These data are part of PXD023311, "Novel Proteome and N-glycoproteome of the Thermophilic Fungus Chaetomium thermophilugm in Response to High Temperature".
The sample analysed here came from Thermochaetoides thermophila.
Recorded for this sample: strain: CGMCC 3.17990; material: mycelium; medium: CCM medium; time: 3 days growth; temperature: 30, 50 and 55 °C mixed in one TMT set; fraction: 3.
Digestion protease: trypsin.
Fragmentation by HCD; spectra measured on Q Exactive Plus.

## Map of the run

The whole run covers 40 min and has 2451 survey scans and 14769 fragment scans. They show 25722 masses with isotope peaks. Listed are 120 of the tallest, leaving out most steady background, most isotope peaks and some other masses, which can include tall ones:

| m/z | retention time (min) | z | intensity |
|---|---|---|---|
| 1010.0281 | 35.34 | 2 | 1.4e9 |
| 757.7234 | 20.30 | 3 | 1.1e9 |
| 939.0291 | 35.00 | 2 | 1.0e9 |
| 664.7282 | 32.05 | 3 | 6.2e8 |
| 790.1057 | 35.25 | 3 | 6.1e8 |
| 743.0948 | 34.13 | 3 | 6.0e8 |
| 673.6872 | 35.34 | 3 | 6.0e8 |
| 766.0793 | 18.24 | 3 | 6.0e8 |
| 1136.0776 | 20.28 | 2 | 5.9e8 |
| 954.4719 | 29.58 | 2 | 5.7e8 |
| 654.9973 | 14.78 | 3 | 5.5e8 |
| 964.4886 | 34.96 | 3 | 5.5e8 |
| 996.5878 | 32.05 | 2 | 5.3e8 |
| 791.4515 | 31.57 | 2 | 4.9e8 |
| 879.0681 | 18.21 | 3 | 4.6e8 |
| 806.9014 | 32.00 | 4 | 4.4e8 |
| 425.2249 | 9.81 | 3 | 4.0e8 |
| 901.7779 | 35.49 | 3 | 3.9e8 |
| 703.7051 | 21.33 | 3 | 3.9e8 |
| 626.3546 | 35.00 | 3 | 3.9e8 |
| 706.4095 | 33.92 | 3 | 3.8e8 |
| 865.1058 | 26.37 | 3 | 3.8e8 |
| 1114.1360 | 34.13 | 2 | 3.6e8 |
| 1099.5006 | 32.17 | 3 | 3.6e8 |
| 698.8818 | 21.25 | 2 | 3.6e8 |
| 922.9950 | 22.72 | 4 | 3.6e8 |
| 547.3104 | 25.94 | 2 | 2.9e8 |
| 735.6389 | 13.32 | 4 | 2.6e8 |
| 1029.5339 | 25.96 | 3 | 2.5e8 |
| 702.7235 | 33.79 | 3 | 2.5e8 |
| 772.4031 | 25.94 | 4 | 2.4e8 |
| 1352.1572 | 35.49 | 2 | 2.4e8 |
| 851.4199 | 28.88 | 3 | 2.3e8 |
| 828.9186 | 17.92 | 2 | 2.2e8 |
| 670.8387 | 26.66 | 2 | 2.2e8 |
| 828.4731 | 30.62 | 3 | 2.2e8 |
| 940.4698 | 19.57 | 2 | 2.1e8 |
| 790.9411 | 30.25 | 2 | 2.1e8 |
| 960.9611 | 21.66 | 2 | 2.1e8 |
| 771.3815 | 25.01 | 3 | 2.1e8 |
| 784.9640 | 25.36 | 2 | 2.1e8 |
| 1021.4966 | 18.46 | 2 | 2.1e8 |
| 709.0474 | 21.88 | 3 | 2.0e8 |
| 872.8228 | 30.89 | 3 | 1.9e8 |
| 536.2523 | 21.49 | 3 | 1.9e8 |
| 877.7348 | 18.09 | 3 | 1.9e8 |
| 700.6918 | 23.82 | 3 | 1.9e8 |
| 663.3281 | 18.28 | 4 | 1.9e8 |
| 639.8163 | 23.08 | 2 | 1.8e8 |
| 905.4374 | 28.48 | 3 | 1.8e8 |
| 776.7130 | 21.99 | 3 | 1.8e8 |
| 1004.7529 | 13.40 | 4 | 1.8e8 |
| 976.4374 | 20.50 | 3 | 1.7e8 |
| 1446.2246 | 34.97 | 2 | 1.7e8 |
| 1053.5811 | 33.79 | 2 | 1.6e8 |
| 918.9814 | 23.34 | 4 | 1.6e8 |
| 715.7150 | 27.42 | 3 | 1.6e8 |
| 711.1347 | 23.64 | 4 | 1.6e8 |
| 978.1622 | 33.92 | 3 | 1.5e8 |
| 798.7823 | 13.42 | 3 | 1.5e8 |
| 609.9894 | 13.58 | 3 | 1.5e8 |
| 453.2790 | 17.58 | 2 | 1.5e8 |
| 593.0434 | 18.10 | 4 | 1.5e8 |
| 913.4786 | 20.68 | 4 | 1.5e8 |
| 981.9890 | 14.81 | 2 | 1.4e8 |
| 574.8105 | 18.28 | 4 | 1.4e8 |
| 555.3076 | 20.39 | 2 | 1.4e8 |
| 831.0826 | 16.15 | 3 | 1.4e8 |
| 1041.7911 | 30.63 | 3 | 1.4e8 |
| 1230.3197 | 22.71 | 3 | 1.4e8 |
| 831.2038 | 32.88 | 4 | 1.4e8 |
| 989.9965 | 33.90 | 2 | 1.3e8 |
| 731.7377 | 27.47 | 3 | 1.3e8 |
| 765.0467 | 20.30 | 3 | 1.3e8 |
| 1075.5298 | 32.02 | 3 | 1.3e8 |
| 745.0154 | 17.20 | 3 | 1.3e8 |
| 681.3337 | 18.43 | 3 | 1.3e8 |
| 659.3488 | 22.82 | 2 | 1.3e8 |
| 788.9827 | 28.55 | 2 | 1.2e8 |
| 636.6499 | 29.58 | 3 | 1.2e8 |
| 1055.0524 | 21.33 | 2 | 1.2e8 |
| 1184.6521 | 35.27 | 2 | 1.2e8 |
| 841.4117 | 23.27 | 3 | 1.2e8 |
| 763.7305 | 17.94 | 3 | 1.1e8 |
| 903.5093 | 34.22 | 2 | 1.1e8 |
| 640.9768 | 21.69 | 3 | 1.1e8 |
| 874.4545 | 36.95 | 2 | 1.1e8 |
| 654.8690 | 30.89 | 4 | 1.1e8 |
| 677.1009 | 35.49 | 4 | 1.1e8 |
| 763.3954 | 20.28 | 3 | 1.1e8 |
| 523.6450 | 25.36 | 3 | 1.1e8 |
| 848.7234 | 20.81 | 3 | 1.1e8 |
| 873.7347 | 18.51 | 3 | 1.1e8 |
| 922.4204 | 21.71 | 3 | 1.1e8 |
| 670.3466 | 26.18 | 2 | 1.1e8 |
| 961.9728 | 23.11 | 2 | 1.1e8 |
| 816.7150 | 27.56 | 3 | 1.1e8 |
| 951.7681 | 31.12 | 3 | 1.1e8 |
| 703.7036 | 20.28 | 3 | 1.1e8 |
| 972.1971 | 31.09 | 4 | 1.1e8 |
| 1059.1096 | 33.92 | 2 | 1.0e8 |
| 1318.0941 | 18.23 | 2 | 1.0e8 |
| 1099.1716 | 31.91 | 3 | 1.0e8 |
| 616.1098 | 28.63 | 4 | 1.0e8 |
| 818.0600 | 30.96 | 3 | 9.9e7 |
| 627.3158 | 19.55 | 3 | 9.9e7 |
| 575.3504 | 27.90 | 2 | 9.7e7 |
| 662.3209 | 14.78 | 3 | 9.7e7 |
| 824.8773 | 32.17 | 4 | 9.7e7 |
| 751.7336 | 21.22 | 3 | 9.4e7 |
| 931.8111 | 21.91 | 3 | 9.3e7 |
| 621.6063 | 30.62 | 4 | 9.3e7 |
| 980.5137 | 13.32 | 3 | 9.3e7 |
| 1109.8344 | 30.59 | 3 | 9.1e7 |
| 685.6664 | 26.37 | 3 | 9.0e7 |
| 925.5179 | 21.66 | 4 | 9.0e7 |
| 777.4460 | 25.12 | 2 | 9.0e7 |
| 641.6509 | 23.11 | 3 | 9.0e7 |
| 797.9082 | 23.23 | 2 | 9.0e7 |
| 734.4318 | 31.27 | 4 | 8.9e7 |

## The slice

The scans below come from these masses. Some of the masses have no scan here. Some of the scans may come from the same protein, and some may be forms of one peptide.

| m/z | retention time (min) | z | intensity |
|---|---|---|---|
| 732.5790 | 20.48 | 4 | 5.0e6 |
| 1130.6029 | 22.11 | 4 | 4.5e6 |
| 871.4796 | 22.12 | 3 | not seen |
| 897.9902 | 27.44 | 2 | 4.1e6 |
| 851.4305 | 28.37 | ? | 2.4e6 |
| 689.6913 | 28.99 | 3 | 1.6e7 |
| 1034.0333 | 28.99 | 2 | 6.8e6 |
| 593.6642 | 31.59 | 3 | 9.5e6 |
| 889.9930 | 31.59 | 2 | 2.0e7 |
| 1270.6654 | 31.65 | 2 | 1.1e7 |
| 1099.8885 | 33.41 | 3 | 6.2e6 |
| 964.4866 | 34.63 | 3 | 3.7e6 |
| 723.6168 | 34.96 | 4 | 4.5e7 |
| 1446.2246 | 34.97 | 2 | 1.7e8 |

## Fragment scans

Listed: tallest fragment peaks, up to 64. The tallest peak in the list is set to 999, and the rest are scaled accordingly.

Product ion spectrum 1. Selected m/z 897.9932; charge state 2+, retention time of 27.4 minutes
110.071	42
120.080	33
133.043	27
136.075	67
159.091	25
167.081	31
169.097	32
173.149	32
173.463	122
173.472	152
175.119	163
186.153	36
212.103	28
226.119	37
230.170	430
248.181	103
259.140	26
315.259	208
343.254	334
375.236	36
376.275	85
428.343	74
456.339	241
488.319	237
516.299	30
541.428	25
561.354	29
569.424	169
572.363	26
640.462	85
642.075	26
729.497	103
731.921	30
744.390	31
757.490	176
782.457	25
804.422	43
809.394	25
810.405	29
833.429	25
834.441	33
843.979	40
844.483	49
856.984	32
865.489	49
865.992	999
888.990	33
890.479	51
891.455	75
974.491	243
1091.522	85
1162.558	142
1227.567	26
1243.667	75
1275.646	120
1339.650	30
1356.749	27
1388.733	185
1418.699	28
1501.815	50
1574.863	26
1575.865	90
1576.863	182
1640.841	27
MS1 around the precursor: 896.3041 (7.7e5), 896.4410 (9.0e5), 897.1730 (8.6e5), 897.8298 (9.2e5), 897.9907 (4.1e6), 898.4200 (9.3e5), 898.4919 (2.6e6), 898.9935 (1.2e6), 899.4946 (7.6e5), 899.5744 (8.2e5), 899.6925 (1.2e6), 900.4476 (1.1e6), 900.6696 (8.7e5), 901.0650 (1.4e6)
Call: [TMT6plex]-IIIANM[Oxidation]SNSDLVTR with an M+3 precursor
Posterior probability: 50%
Other contenders: [TMT6plex]-IIIAN[Deamidated]M[Oxidation]SNSDLVTR with an M+2 precursor, probability 45%
A deamidated peptide is hard to tell from a heavier isotope of the unmodified one.
Explained peaks under the best match: 175.119 [y1]; 230.170 [intact tag]; 259.140 [y2-NH3]; 315.259 [a1]; 343.254 [b1]; 375.236 [y3]; 428.343 [a2]; 456.339 [b2]; 488.319 [y4]; 541.428 [a3]; 569.424 [b3]; 640.462 [b4]; 804.422 [y7]; 891.455 [y8]; 974.491 [y9-CH4SO]

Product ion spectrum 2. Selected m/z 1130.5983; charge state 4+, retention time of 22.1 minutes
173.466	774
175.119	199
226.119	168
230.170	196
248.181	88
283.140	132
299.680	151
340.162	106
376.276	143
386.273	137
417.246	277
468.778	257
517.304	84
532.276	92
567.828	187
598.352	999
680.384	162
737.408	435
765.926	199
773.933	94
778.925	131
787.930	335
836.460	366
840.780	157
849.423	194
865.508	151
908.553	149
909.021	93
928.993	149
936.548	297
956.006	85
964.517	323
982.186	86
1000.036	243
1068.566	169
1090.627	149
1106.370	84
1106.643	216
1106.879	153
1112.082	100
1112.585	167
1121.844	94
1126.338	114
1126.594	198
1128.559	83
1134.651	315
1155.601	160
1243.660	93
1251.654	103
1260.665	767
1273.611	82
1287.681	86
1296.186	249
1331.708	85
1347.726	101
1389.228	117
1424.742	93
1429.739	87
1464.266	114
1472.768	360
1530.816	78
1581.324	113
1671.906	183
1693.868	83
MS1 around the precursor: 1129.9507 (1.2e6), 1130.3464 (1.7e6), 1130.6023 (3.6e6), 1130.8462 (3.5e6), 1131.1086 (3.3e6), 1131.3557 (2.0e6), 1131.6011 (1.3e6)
Call: [TMT6plex]-RPDPAVAPTPQNTPANAAPISSHAQQ[Deamidated]PGVASIK[TMT6plex]EEDLER
Posterior probability: 35%
Other contenders: [TMT6plex]-RPDPAVAPTPQNTPANAAPISSHAQQPGVASIK[TMT6plex]EEDLER with an M+1 precursor, probability 35%; [TMT6plex]-RPDPAVAPTPQNTPANAAPISSHAQ[Deamidated]QPGVASIK[TMT6plex]EEDLER, probability 15%
A deamidated peptide is hard to tell from a heavier isotope of the unmodified one.
Explained peaks under the best match: 175.119 [y1]; 226.119 [int. PQ]; 230.170 [intact tag]; 283.140 [int. PAN]; 299.680 [b3²⁺]; 340.162 [int. PQN]; 386.273 [b1]; 417.246 [y3]; 468.778 [b7²⁺]; 517.304 [b8²⁺]; 532.276 [y4]; 567.828 [b9²⁺]; 598.352 [b3]; 680.384 [b11²⁺]; 737.408 [b12²⁺]; 778.925 [b13-H2O²⁺]; 787.930 [b13²⁺]; 836.460 [b14²⁺]; 840.780 [b23³⁺]; 865.508 [b6]; 908.553 [a7]; 928.993 [b16²⁺]; 936.548 [b7]; 956.006 [b17-NH3²⁺]; 964.517 [b17²⁺]; 1000.036 [b18²⁺]; 1112.585 [y18²⁺]; 1126.338 [precursor-NH3⁴⁺]; 1126.594 [precursor-NH3⁴⁺ 13C]; 1134.651 [b9]; 1251.654 [b23-H2O²⁺]; 1260.665 [b23²⁺]; 1287.681 [b24-NH3²⁺]; 1296.186 [b24²⁺]; 1347.726 [y9]; 1389.228 [y24²⁺]; 1424.742 [b26²⁺]; 1464.266 [b27-H2O²⁺]; 1671.906 [b14]

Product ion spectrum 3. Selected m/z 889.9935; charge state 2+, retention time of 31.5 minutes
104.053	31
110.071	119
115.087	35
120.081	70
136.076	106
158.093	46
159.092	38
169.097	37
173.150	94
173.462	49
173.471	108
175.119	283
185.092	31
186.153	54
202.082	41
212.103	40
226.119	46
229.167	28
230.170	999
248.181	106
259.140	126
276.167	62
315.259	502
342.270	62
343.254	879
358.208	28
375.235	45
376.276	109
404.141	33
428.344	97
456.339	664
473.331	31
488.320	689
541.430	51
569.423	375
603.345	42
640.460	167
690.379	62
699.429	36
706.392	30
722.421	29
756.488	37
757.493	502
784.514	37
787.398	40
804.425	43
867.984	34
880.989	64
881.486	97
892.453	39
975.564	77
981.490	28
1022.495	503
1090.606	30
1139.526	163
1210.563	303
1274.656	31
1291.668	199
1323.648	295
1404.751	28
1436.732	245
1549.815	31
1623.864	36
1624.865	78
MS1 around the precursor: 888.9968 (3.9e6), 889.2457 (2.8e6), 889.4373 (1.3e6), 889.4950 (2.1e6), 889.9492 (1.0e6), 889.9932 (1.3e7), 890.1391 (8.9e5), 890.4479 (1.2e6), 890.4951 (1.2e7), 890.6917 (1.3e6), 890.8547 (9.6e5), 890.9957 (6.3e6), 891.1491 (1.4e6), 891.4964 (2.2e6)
Call: [TMT6plex]-IIIAN[Deamidated]MSNSDLVTR with an M+2 precursor
Posterior probability: 90%
Explained peaks: 104.053 [immonium M]; 158.093 [y1-NH3]; 175.119 [y1]; 202.082 [int. SN]; 230.170 [intact tag]; 259.140 [y2-NH3]; 276.167 [y2]; 315.259 [a1]; 343.254 [b1]; 358.208 [y3-NH3]; 375.235 [y3]; 404.141 [int. SNSD]; 428.344 [a2]; 456.339 [b2]; 488.320 [y4]; 541.430 [a3]; 569.423 [b3]; 603.345 [y5]; 640.460 [b4]; 690.379 [y6]; 787.398 [y7-NH3]; 804.425 [y7]; 1022.495 [y9]

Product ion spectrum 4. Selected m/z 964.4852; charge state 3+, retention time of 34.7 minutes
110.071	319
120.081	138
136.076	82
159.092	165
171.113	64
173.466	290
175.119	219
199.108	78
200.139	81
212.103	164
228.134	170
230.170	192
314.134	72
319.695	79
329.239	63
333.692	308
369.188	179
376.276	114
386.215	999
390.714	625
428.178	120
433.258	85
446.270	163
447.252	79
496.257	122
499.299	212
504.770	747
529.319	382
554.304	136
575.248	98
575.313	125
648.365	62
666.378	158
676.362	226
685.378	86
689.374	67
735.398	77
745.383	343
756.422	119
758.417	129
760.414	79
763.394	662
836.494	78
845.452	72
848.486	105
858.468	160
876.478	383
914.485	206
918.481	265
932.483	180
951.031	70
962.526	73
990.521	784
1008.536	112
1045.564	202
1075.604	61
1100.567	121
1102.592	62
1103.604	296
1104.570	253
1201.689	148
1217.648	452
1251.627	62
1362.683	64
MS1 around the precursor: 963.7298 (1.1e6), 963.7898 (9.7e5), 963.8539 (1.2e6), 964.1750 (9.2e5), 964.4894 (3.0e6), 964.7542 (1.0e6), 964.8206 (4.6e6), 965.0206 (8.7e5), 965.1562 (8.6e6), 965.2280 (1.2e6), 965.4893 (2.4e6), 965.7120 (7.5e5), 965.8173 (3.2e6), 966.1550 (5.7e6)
Call: [TMT6plex]-VNETSIN[Deamidated]LNPTDNFWGTAWIPNR with an M+2 precursor
Posterior probability: 35%
Other contenders: [TMT6plex]-VNETSINLN[Deamidated]PTDNFWGTAWIPNR with an M+2 precursor, probability 35%; [TMT6plex]-VNETSINLNPTDN[Deamidated]FWGTAWIPNR with an M+2 precursor, probability 10%; [TMT6plex]-VNETSINLNPTDNFWGTAWIPNR with an M+3 precursor, probability 5%
A deamidated peptide is hard to tell from a heavier isotope of the unmodified one.
Explained peaks under the best match: 120.081 [immonium F]; 159.092 [immonium W]; 175.119 [y1]; 230.170 [intact tag]; 314.134 [int. PTD]; 329.239 [b1]; 369.188 [y3-NH3]; 386.215 [y3]; 428.178 [int. NPTD]; 499.299 [y4]; 575.248 [int. PTDNF]; 685.378 [y5]; 756.422 [y6]; 914.485 [y8]; 1100.567 [y9]

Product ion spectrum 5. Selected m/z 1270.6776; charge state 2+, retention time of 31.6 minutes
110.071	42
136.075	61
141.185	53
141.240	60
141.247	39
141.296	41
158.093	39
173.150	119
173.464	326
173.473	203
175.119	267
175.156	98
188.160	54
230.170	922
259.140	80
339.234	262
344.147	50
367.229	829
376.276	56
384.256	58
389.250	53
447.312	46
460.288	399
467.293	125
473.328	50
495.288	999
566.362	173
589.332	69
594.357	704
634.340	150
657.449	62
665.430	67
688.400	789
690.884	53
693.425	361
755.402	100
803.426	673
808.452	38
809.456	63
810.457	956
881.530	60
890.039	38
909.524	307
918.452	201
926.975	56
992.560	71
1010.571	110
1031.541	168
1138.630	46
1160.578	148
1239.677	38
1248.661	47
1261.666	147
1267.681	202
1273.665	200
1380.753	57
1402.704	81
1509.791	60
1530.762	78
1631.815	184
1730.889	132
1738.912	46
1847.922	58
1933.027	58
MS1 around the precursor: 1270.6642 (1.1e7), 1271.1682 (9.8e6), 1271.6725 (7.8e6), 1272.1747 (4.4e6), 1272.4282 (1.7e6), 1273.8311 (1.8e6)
Call: [TMT6plex]-HQVVN[Deamidated]VTQEIEIDDVEALTR with an M+2 precursor
Posterior probability: 55%
Other contenders: [TMT6plex]-HQVVNVTQEIEIDDVEALTR with an M+3 precursor, probability 35%
A deamidated peptide is hard to tell from a heavier isotope of the unmodified one.
Explained peaks under the best match: 110.071 [immonium H]; 158.093 [y1-NH3]; 175.119 [y1]; 230.170 [intact tag]; 259.140 [y2-NH3]; 339.234 [a1]; 344.147 [int. IDD]; 367.229 [b1]; 389.250 [y3]; 460.288 [y4]; 467.293 [a2]; 495.288 [b2]; 566.362 [a3]; 589.332 [y5]; 594.357 [b3]; 665.430 [a4]; 688.400 [y6]; 693.425 [b4]; 803.426 [y7]; 808.452 [b5]; 809.456 [b5 13C]; 810.457 [b5 13C2]; 918.452 [y8]; 1031.541 [y9]; 1160.578 [y10]; 1273.665 [y11]; 1402.704 [y12]; 1530.762 [y13]; 1631.815 [y14]; 1730.889 [y15]

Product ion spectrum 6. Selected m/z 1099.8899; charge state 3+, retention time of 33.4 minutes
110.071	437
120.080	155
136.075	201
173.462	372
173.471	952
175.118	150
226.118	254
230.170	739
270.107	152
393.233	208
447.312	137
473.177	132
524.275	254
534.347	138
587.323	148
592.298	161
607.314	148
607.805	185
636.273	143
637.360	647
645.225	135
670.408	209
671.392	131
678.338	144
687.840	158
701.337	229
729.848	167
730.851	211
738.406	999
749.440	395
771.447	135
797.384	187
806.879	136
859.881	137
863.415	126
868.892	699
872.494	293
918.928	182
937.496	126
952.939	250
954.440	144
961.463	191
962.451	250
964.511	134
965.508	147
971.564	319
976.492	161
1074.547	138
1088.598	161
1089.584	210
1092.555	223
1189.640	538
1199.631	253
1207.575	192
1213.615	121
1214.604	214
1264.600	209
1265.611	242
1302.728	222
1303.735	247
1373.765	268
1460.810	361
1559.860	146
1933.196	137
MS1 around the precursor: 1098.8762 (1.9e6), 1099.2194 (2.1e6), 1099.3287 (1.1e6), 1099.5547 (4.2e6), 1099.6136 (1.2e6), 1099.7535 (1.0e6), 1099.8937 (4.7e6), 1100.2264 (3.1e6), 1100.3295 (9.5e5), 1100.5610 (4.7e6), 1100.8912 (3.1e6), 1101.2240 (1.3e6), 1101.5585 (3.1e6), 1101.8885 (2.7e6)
Call: unidentified

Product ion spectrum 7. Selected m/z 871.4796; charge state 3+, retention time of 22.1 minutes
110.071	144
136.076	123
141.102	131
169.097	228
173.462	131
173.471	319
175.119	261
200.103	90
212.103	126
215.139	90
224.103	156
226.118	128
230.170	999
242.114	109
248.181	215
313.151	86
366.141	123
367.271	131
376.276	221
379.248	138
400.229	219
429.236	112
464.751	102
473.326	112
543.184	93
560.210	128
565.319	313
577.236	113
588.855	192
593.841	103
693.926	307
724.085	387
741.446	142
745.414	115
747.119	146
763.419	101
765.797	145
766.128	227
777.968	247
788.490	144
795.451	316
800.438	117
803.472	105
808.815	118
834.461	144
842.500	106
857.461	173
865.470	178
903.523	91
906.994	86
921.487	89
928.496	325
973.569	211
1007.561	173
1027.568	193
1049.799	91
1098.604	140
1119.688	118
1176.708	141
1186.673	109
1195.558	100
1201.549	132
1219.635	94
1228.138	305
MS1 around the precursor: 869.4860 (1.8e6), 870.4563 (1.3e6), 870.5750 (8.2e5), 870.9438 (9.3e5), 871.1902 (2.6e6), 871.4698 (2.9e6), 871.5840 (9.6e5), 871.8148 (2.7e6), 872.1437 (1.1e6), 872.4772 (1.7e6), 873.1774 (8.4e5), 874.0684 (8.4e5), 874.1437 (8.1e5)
Call: [Acetyl]-ADVDK[TMT6plex]GAVAQAENVSEK[TMT6plex]PQR
Posterior probability: 90%
Explained peaks: 175.119 [y1]; 230.170 [intact tag]; 379.248 [y4²⁺]; 400.229 [y3]; 429.236 [b6²⁺]; 464.751 [b7²⁺]; 593.841 [y8²⁺]; 795.451 [y18³⁺]; 800.438 [b5]; 834.461 [y13-NH3²⁺]; 857.461 [b6]; 865.470 [precursor-H2O³⁺]; 906.994 [y15²⁺]; 928.496 [b7]; 973.569 [y6]; 1027.568 [b8]; 1098.604 [b9]; 1186.673 [y8]

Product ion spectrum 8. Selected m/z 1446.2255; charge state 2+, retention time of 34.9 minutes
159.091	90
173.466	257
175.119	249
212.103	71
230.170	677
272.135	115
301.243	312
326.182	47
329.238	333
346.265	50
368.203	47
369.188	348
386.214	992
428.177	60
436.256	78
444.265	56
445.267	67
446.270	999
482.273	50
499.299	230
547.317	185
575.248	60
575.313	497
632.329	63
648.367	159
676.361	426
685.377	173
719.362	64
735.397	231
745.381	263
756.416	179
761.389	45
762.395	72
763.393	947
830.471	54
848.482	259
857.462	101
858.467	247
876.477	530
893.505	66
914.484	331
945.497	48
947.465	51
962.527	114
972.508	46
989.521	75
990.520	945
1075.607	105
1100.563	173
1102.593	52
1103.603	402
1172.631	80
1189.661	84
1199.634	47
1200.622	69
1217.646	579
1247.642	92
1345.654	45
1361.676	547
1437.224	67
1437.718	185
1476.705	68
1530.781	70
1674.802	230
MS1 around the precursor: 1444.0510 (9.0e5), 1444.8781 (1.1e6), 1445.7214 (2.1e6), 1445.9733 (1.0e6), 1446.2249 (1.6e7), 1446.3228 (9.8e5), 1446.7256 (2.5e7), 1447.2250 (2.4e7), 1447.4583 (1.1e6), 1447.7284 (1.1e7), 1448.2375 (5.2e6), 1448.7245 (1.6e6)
Call: [TMT6plex]-VN[Deamidated]ETSINLNPTDNFWGTAWIPNR with an M+2 precursor
Posterior probability: 90%
Explained peaks: 159.091 [immonium W]; 175.119 [y1]; 230.170 [intact tag]; 272.135 [y2-NH3]; 301.243 [a1]; 329.238 [b1]; 368.203 [y3-H2O]; 369.188 [y3-NH3]; 386.214 [y3]; 428.177 [int. NPTD]; 444.265 [b2]; 482.273 [y4-NH3]; 499.299 [y4]; 575.248 [int. PTDNF]; 685.377 [y5]; 756.416 [y6]; 761.389 [b5]; 762.395 [b5 13C]; 763.393 [b5 13C2]; 857.462 [y7]; 858.467 [y7 13C]; 914.484 [y8]; 1100.563 [y9]; 1247.642 [y10]; 1361.676 [y11]; 1476.705 [y12]; 1674.802 [y14]

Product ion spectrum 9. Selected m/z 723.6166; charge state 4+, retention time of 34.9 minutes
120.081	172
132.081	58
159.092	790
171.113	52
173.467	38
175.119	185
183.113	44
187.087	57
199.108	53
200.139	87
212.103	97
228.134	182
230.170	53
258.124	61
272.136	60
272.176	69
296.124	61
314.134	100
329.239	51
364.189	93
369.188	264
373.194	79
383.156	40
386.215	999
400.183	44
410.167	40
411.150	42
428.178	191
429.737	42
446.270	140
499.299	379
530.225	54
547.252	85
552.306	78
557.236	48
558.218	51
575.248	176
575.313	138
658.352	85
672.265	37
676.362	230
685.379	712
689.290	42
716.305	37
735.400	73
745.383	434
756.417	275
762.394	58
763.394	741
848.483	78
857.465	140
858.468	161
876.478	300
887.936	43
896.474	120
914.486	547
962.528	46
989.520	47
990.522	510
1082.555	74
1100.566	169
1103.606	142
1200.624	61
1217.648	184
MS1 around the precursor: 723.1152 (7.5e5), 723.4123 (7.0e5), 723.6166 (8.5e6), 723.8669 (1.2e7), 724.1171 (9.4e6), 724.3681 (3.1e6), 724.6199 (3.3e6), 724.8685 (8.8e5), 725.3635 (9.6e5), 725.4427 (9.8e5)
Call: [TMT6plex]-VNETSIN[Deamidated]LNPTDNFWGTAWIPNR with an M+2 precursor
Posterior probability: 25%
Other contenders: [TMT6plex]-VNETSINLN[Deamidated]PTDNFWGTAWIPNR with an M+2 precursor, probability 25%; [TMT6plex]-VN[Deamidated]ETSINLNPTDNFWGTAWIPNR with an M+2 precursor, probability 15%; [TMT6plex]-VNETSINLNPTDN[Deamidated]FWGTAWIPNR with an M+2 precursor, probability 10%
Explained peaks under the best match: 120.081 [immonium F]; 159.092 [immonium W]; 171.113 [int. PT-CO]; 175.119 [y1]; 199.108 [int. PT]; 200.139 [int. LN-CO]; 212.103 [int. NP]; 228.134 [int. LN]; 230.170 [intact tag]; 258.124 [int. AW]; 272.136 [y2-NH3]; 296.124 [int. PTD-H2O]; 314.134 [int. PTD]; 329.239 [b1]; 369.188 [y3-NH3]; 386.215 [y3]; 428.178 [int. NPTD]; 499.299 [y4]; 575.248 [int. PTDNF]; 685.379 [y5]; 756.417 [y6]; 857.465 [y7]; 858.468 [y7 13C]; 896.474 [y8-H2O]; 914.486 [y8]; 1082.555 [y9-H2O]; 1100.566 [y9]

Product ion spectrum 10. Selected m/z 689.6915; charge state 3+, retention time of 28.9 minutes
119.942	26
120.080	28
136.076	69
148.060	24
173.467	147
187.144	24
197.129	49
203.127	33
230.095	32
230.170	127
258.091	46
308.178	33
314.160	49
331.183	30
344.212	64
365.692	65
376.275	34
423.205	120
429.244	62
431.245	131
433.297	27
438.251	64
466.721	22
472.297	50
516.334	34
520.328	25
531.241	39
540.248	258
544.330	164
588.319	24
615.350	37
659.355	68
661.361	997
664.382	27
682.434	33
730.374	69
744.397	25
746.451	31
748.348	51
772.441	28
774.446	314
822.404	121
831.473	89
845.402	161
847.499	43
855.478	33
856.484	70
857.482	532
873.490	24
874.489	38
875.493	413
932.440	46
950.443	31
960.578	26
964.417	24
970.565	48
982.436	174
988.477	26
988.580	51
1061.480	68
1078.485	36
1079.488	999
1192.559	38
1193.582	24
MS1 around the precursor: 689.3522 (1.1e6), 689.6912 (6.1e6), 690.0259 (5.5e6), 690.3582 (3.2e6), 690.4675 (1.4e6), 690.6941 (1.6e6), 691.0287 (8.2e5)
Call: [TMT6plex]-NSLN[Deamidated]ITLPC[Carbamidomethyl]K[TMT6plex]DDSE with an M+2 precursor
Posterior probability: 90%
Explained peaks: 148.060 [y1]; 230.170 [intact tag]; 344.212 [b1]; 431.245 [b2]; 516.334 [a3]; 531.241 [y7-H2O²⁺]; 540.248 [y7²⁺]; 544.330 [b3]; 588.319 [int. K[TMT6plex]DD]; 615.350 [int. PC[Carbamidomethyl]K[TMT6plex]]; 659.355 [b4]; 730.374 [int. PC[Carbamidomethyl]K[TMT6plex]D]; 748.348 [int. C[Carbamidomethyl]K[TMT6plex]DD]; 772.441 [b5]; 822.404 [y5]; 845.402 [int. PC[Carbamidomethyl]K[TMT6plex]DD]; 855.478 [b6-H2O]; 856.484 [b6-H2O 13C]; 857.482 [b6-H2O 13C2]; 873.490 [b6]; 874.489 [b6 13C]; 875.493 [b6 13C2]; 932.440 [int. PC[Carbamidomethyl]K[TMT6plex]DDS]; 964.417 [y6-H2O]; 982.436 [y6]; 1061.480 [y7-H2O]; 1079.488 [y7]

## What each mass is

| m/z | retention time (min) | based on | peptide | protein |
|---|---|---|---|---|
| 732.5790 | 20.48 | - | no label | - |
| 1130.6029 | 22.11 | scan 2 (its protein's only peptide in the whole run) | [TMT6plex]-RPDPAVAPTPQNTPANAAPISSHAQQ[Deamidated]PGVASIK[TMT6plex]EEDLER (uncertain) | Putative nucleosome assembly protein (G0S7G8) (rests on one peptide) |
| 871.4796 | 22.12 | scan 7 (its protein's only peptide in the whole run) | [Acetyl]-ADVDK[TMT6plex]GAVAQAENVSEK[TMT6plex]PQR | Uncharacterized protein (G0RZP6) (rests on one peptide) |
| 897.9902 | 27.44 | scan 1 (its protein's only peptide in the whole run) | [TMT6plex]-IIIANM[Oxidation]SNSDLVTR with an M+3 precursor (uncertain) | Pyrroloquinoline quinone-dependent pyranose dehydrogenase beta-propeller domain-containing protein (G0SEP0) (rests on one peptide) |
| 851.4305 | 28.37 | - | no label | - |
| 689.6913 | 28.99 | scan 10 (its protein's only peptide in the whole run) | [TMT6plex]-NSLN[Deamidated]ITLPC[Carbamidomethyl]K[TMT6plex]DDSE with an M+2 precursor | Uncharacterized protein (G0RZP6) (rests on one peptide) |
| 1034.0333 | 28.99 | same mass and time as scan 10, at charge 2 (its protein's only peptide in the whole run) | [TMT6plex]-NSLN[Deamidated]ITLPC[Carbamidomethyl]K[TMT6plex]DDSE with an M+2 precursor | Uncharacterized protein (G0RZP6) (rests on one peptide) |
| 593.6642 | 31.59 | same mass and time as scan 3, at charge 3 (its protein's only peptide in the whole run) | [TMT6plex]-IIIAN[Deamidated]MSNSDLVTR with an M+2 precursor | Pyrroloquinoline quinone-dependent pyranose dehydrogenase beta-propeller domain-containing protein (G0SEP0) (rests on one peptide) |
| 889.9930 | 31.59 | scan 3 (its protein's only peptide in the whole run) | [TMT6plex]-IIIAN[Deamidated]MSNSDLVTR with an M+2 precursor | Pyrroloquinoline quinone-dependent pyranose dehydrogenase beta-propeller domain-containing protein (G0SEP0) (rests on one peptide) |
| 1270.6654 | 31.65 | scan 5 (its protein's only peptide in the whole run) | [TMT6plex]-HQVVN[Deamidated]VTQEIEIDDVEALTR with an M+2 precursor (uncertain) | Uncharacterized protein (G0RZP6) (rests on one peptide) |
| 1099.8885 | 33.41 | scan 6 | no label | - |
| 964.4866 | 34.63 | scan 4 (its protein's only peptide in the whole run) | [TMT6plex]-VNETSIN[Deamidated]LNPTDNFWGTAWIPNR with an M+2 precursor (uncertain) | Uncharacterized protein (G0RZP6) (rests on one peptide) |
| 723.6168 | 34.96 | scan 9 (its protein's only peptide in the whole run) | [TMT6plex]-VNETSIN[Deamidated]LNPTDNFWGTAWIPNR with an M+2 precursor (uncertain) | Uncharacterized protein (G0RZP6) (rests on one peptide) |
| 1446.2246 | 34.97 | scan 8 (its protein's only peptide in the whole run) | [TMT6plex]-VN[Deamidated]ETSINLNPTDNFWGTAWIPNR with an M+2 precursor | Uncharacterized protein (G0RZP6) (rests on one peptide) |

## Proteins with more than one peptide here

- Scans 4, 5, 7, 8, 9 and 10: 4 peptides of Uncharacterized protein (CTHT_0003710, G0RZP6, Chaetomium thermophilum). These scans cover residues 2-21, 133-152, 203-225 and 331-344 of its 344 residues.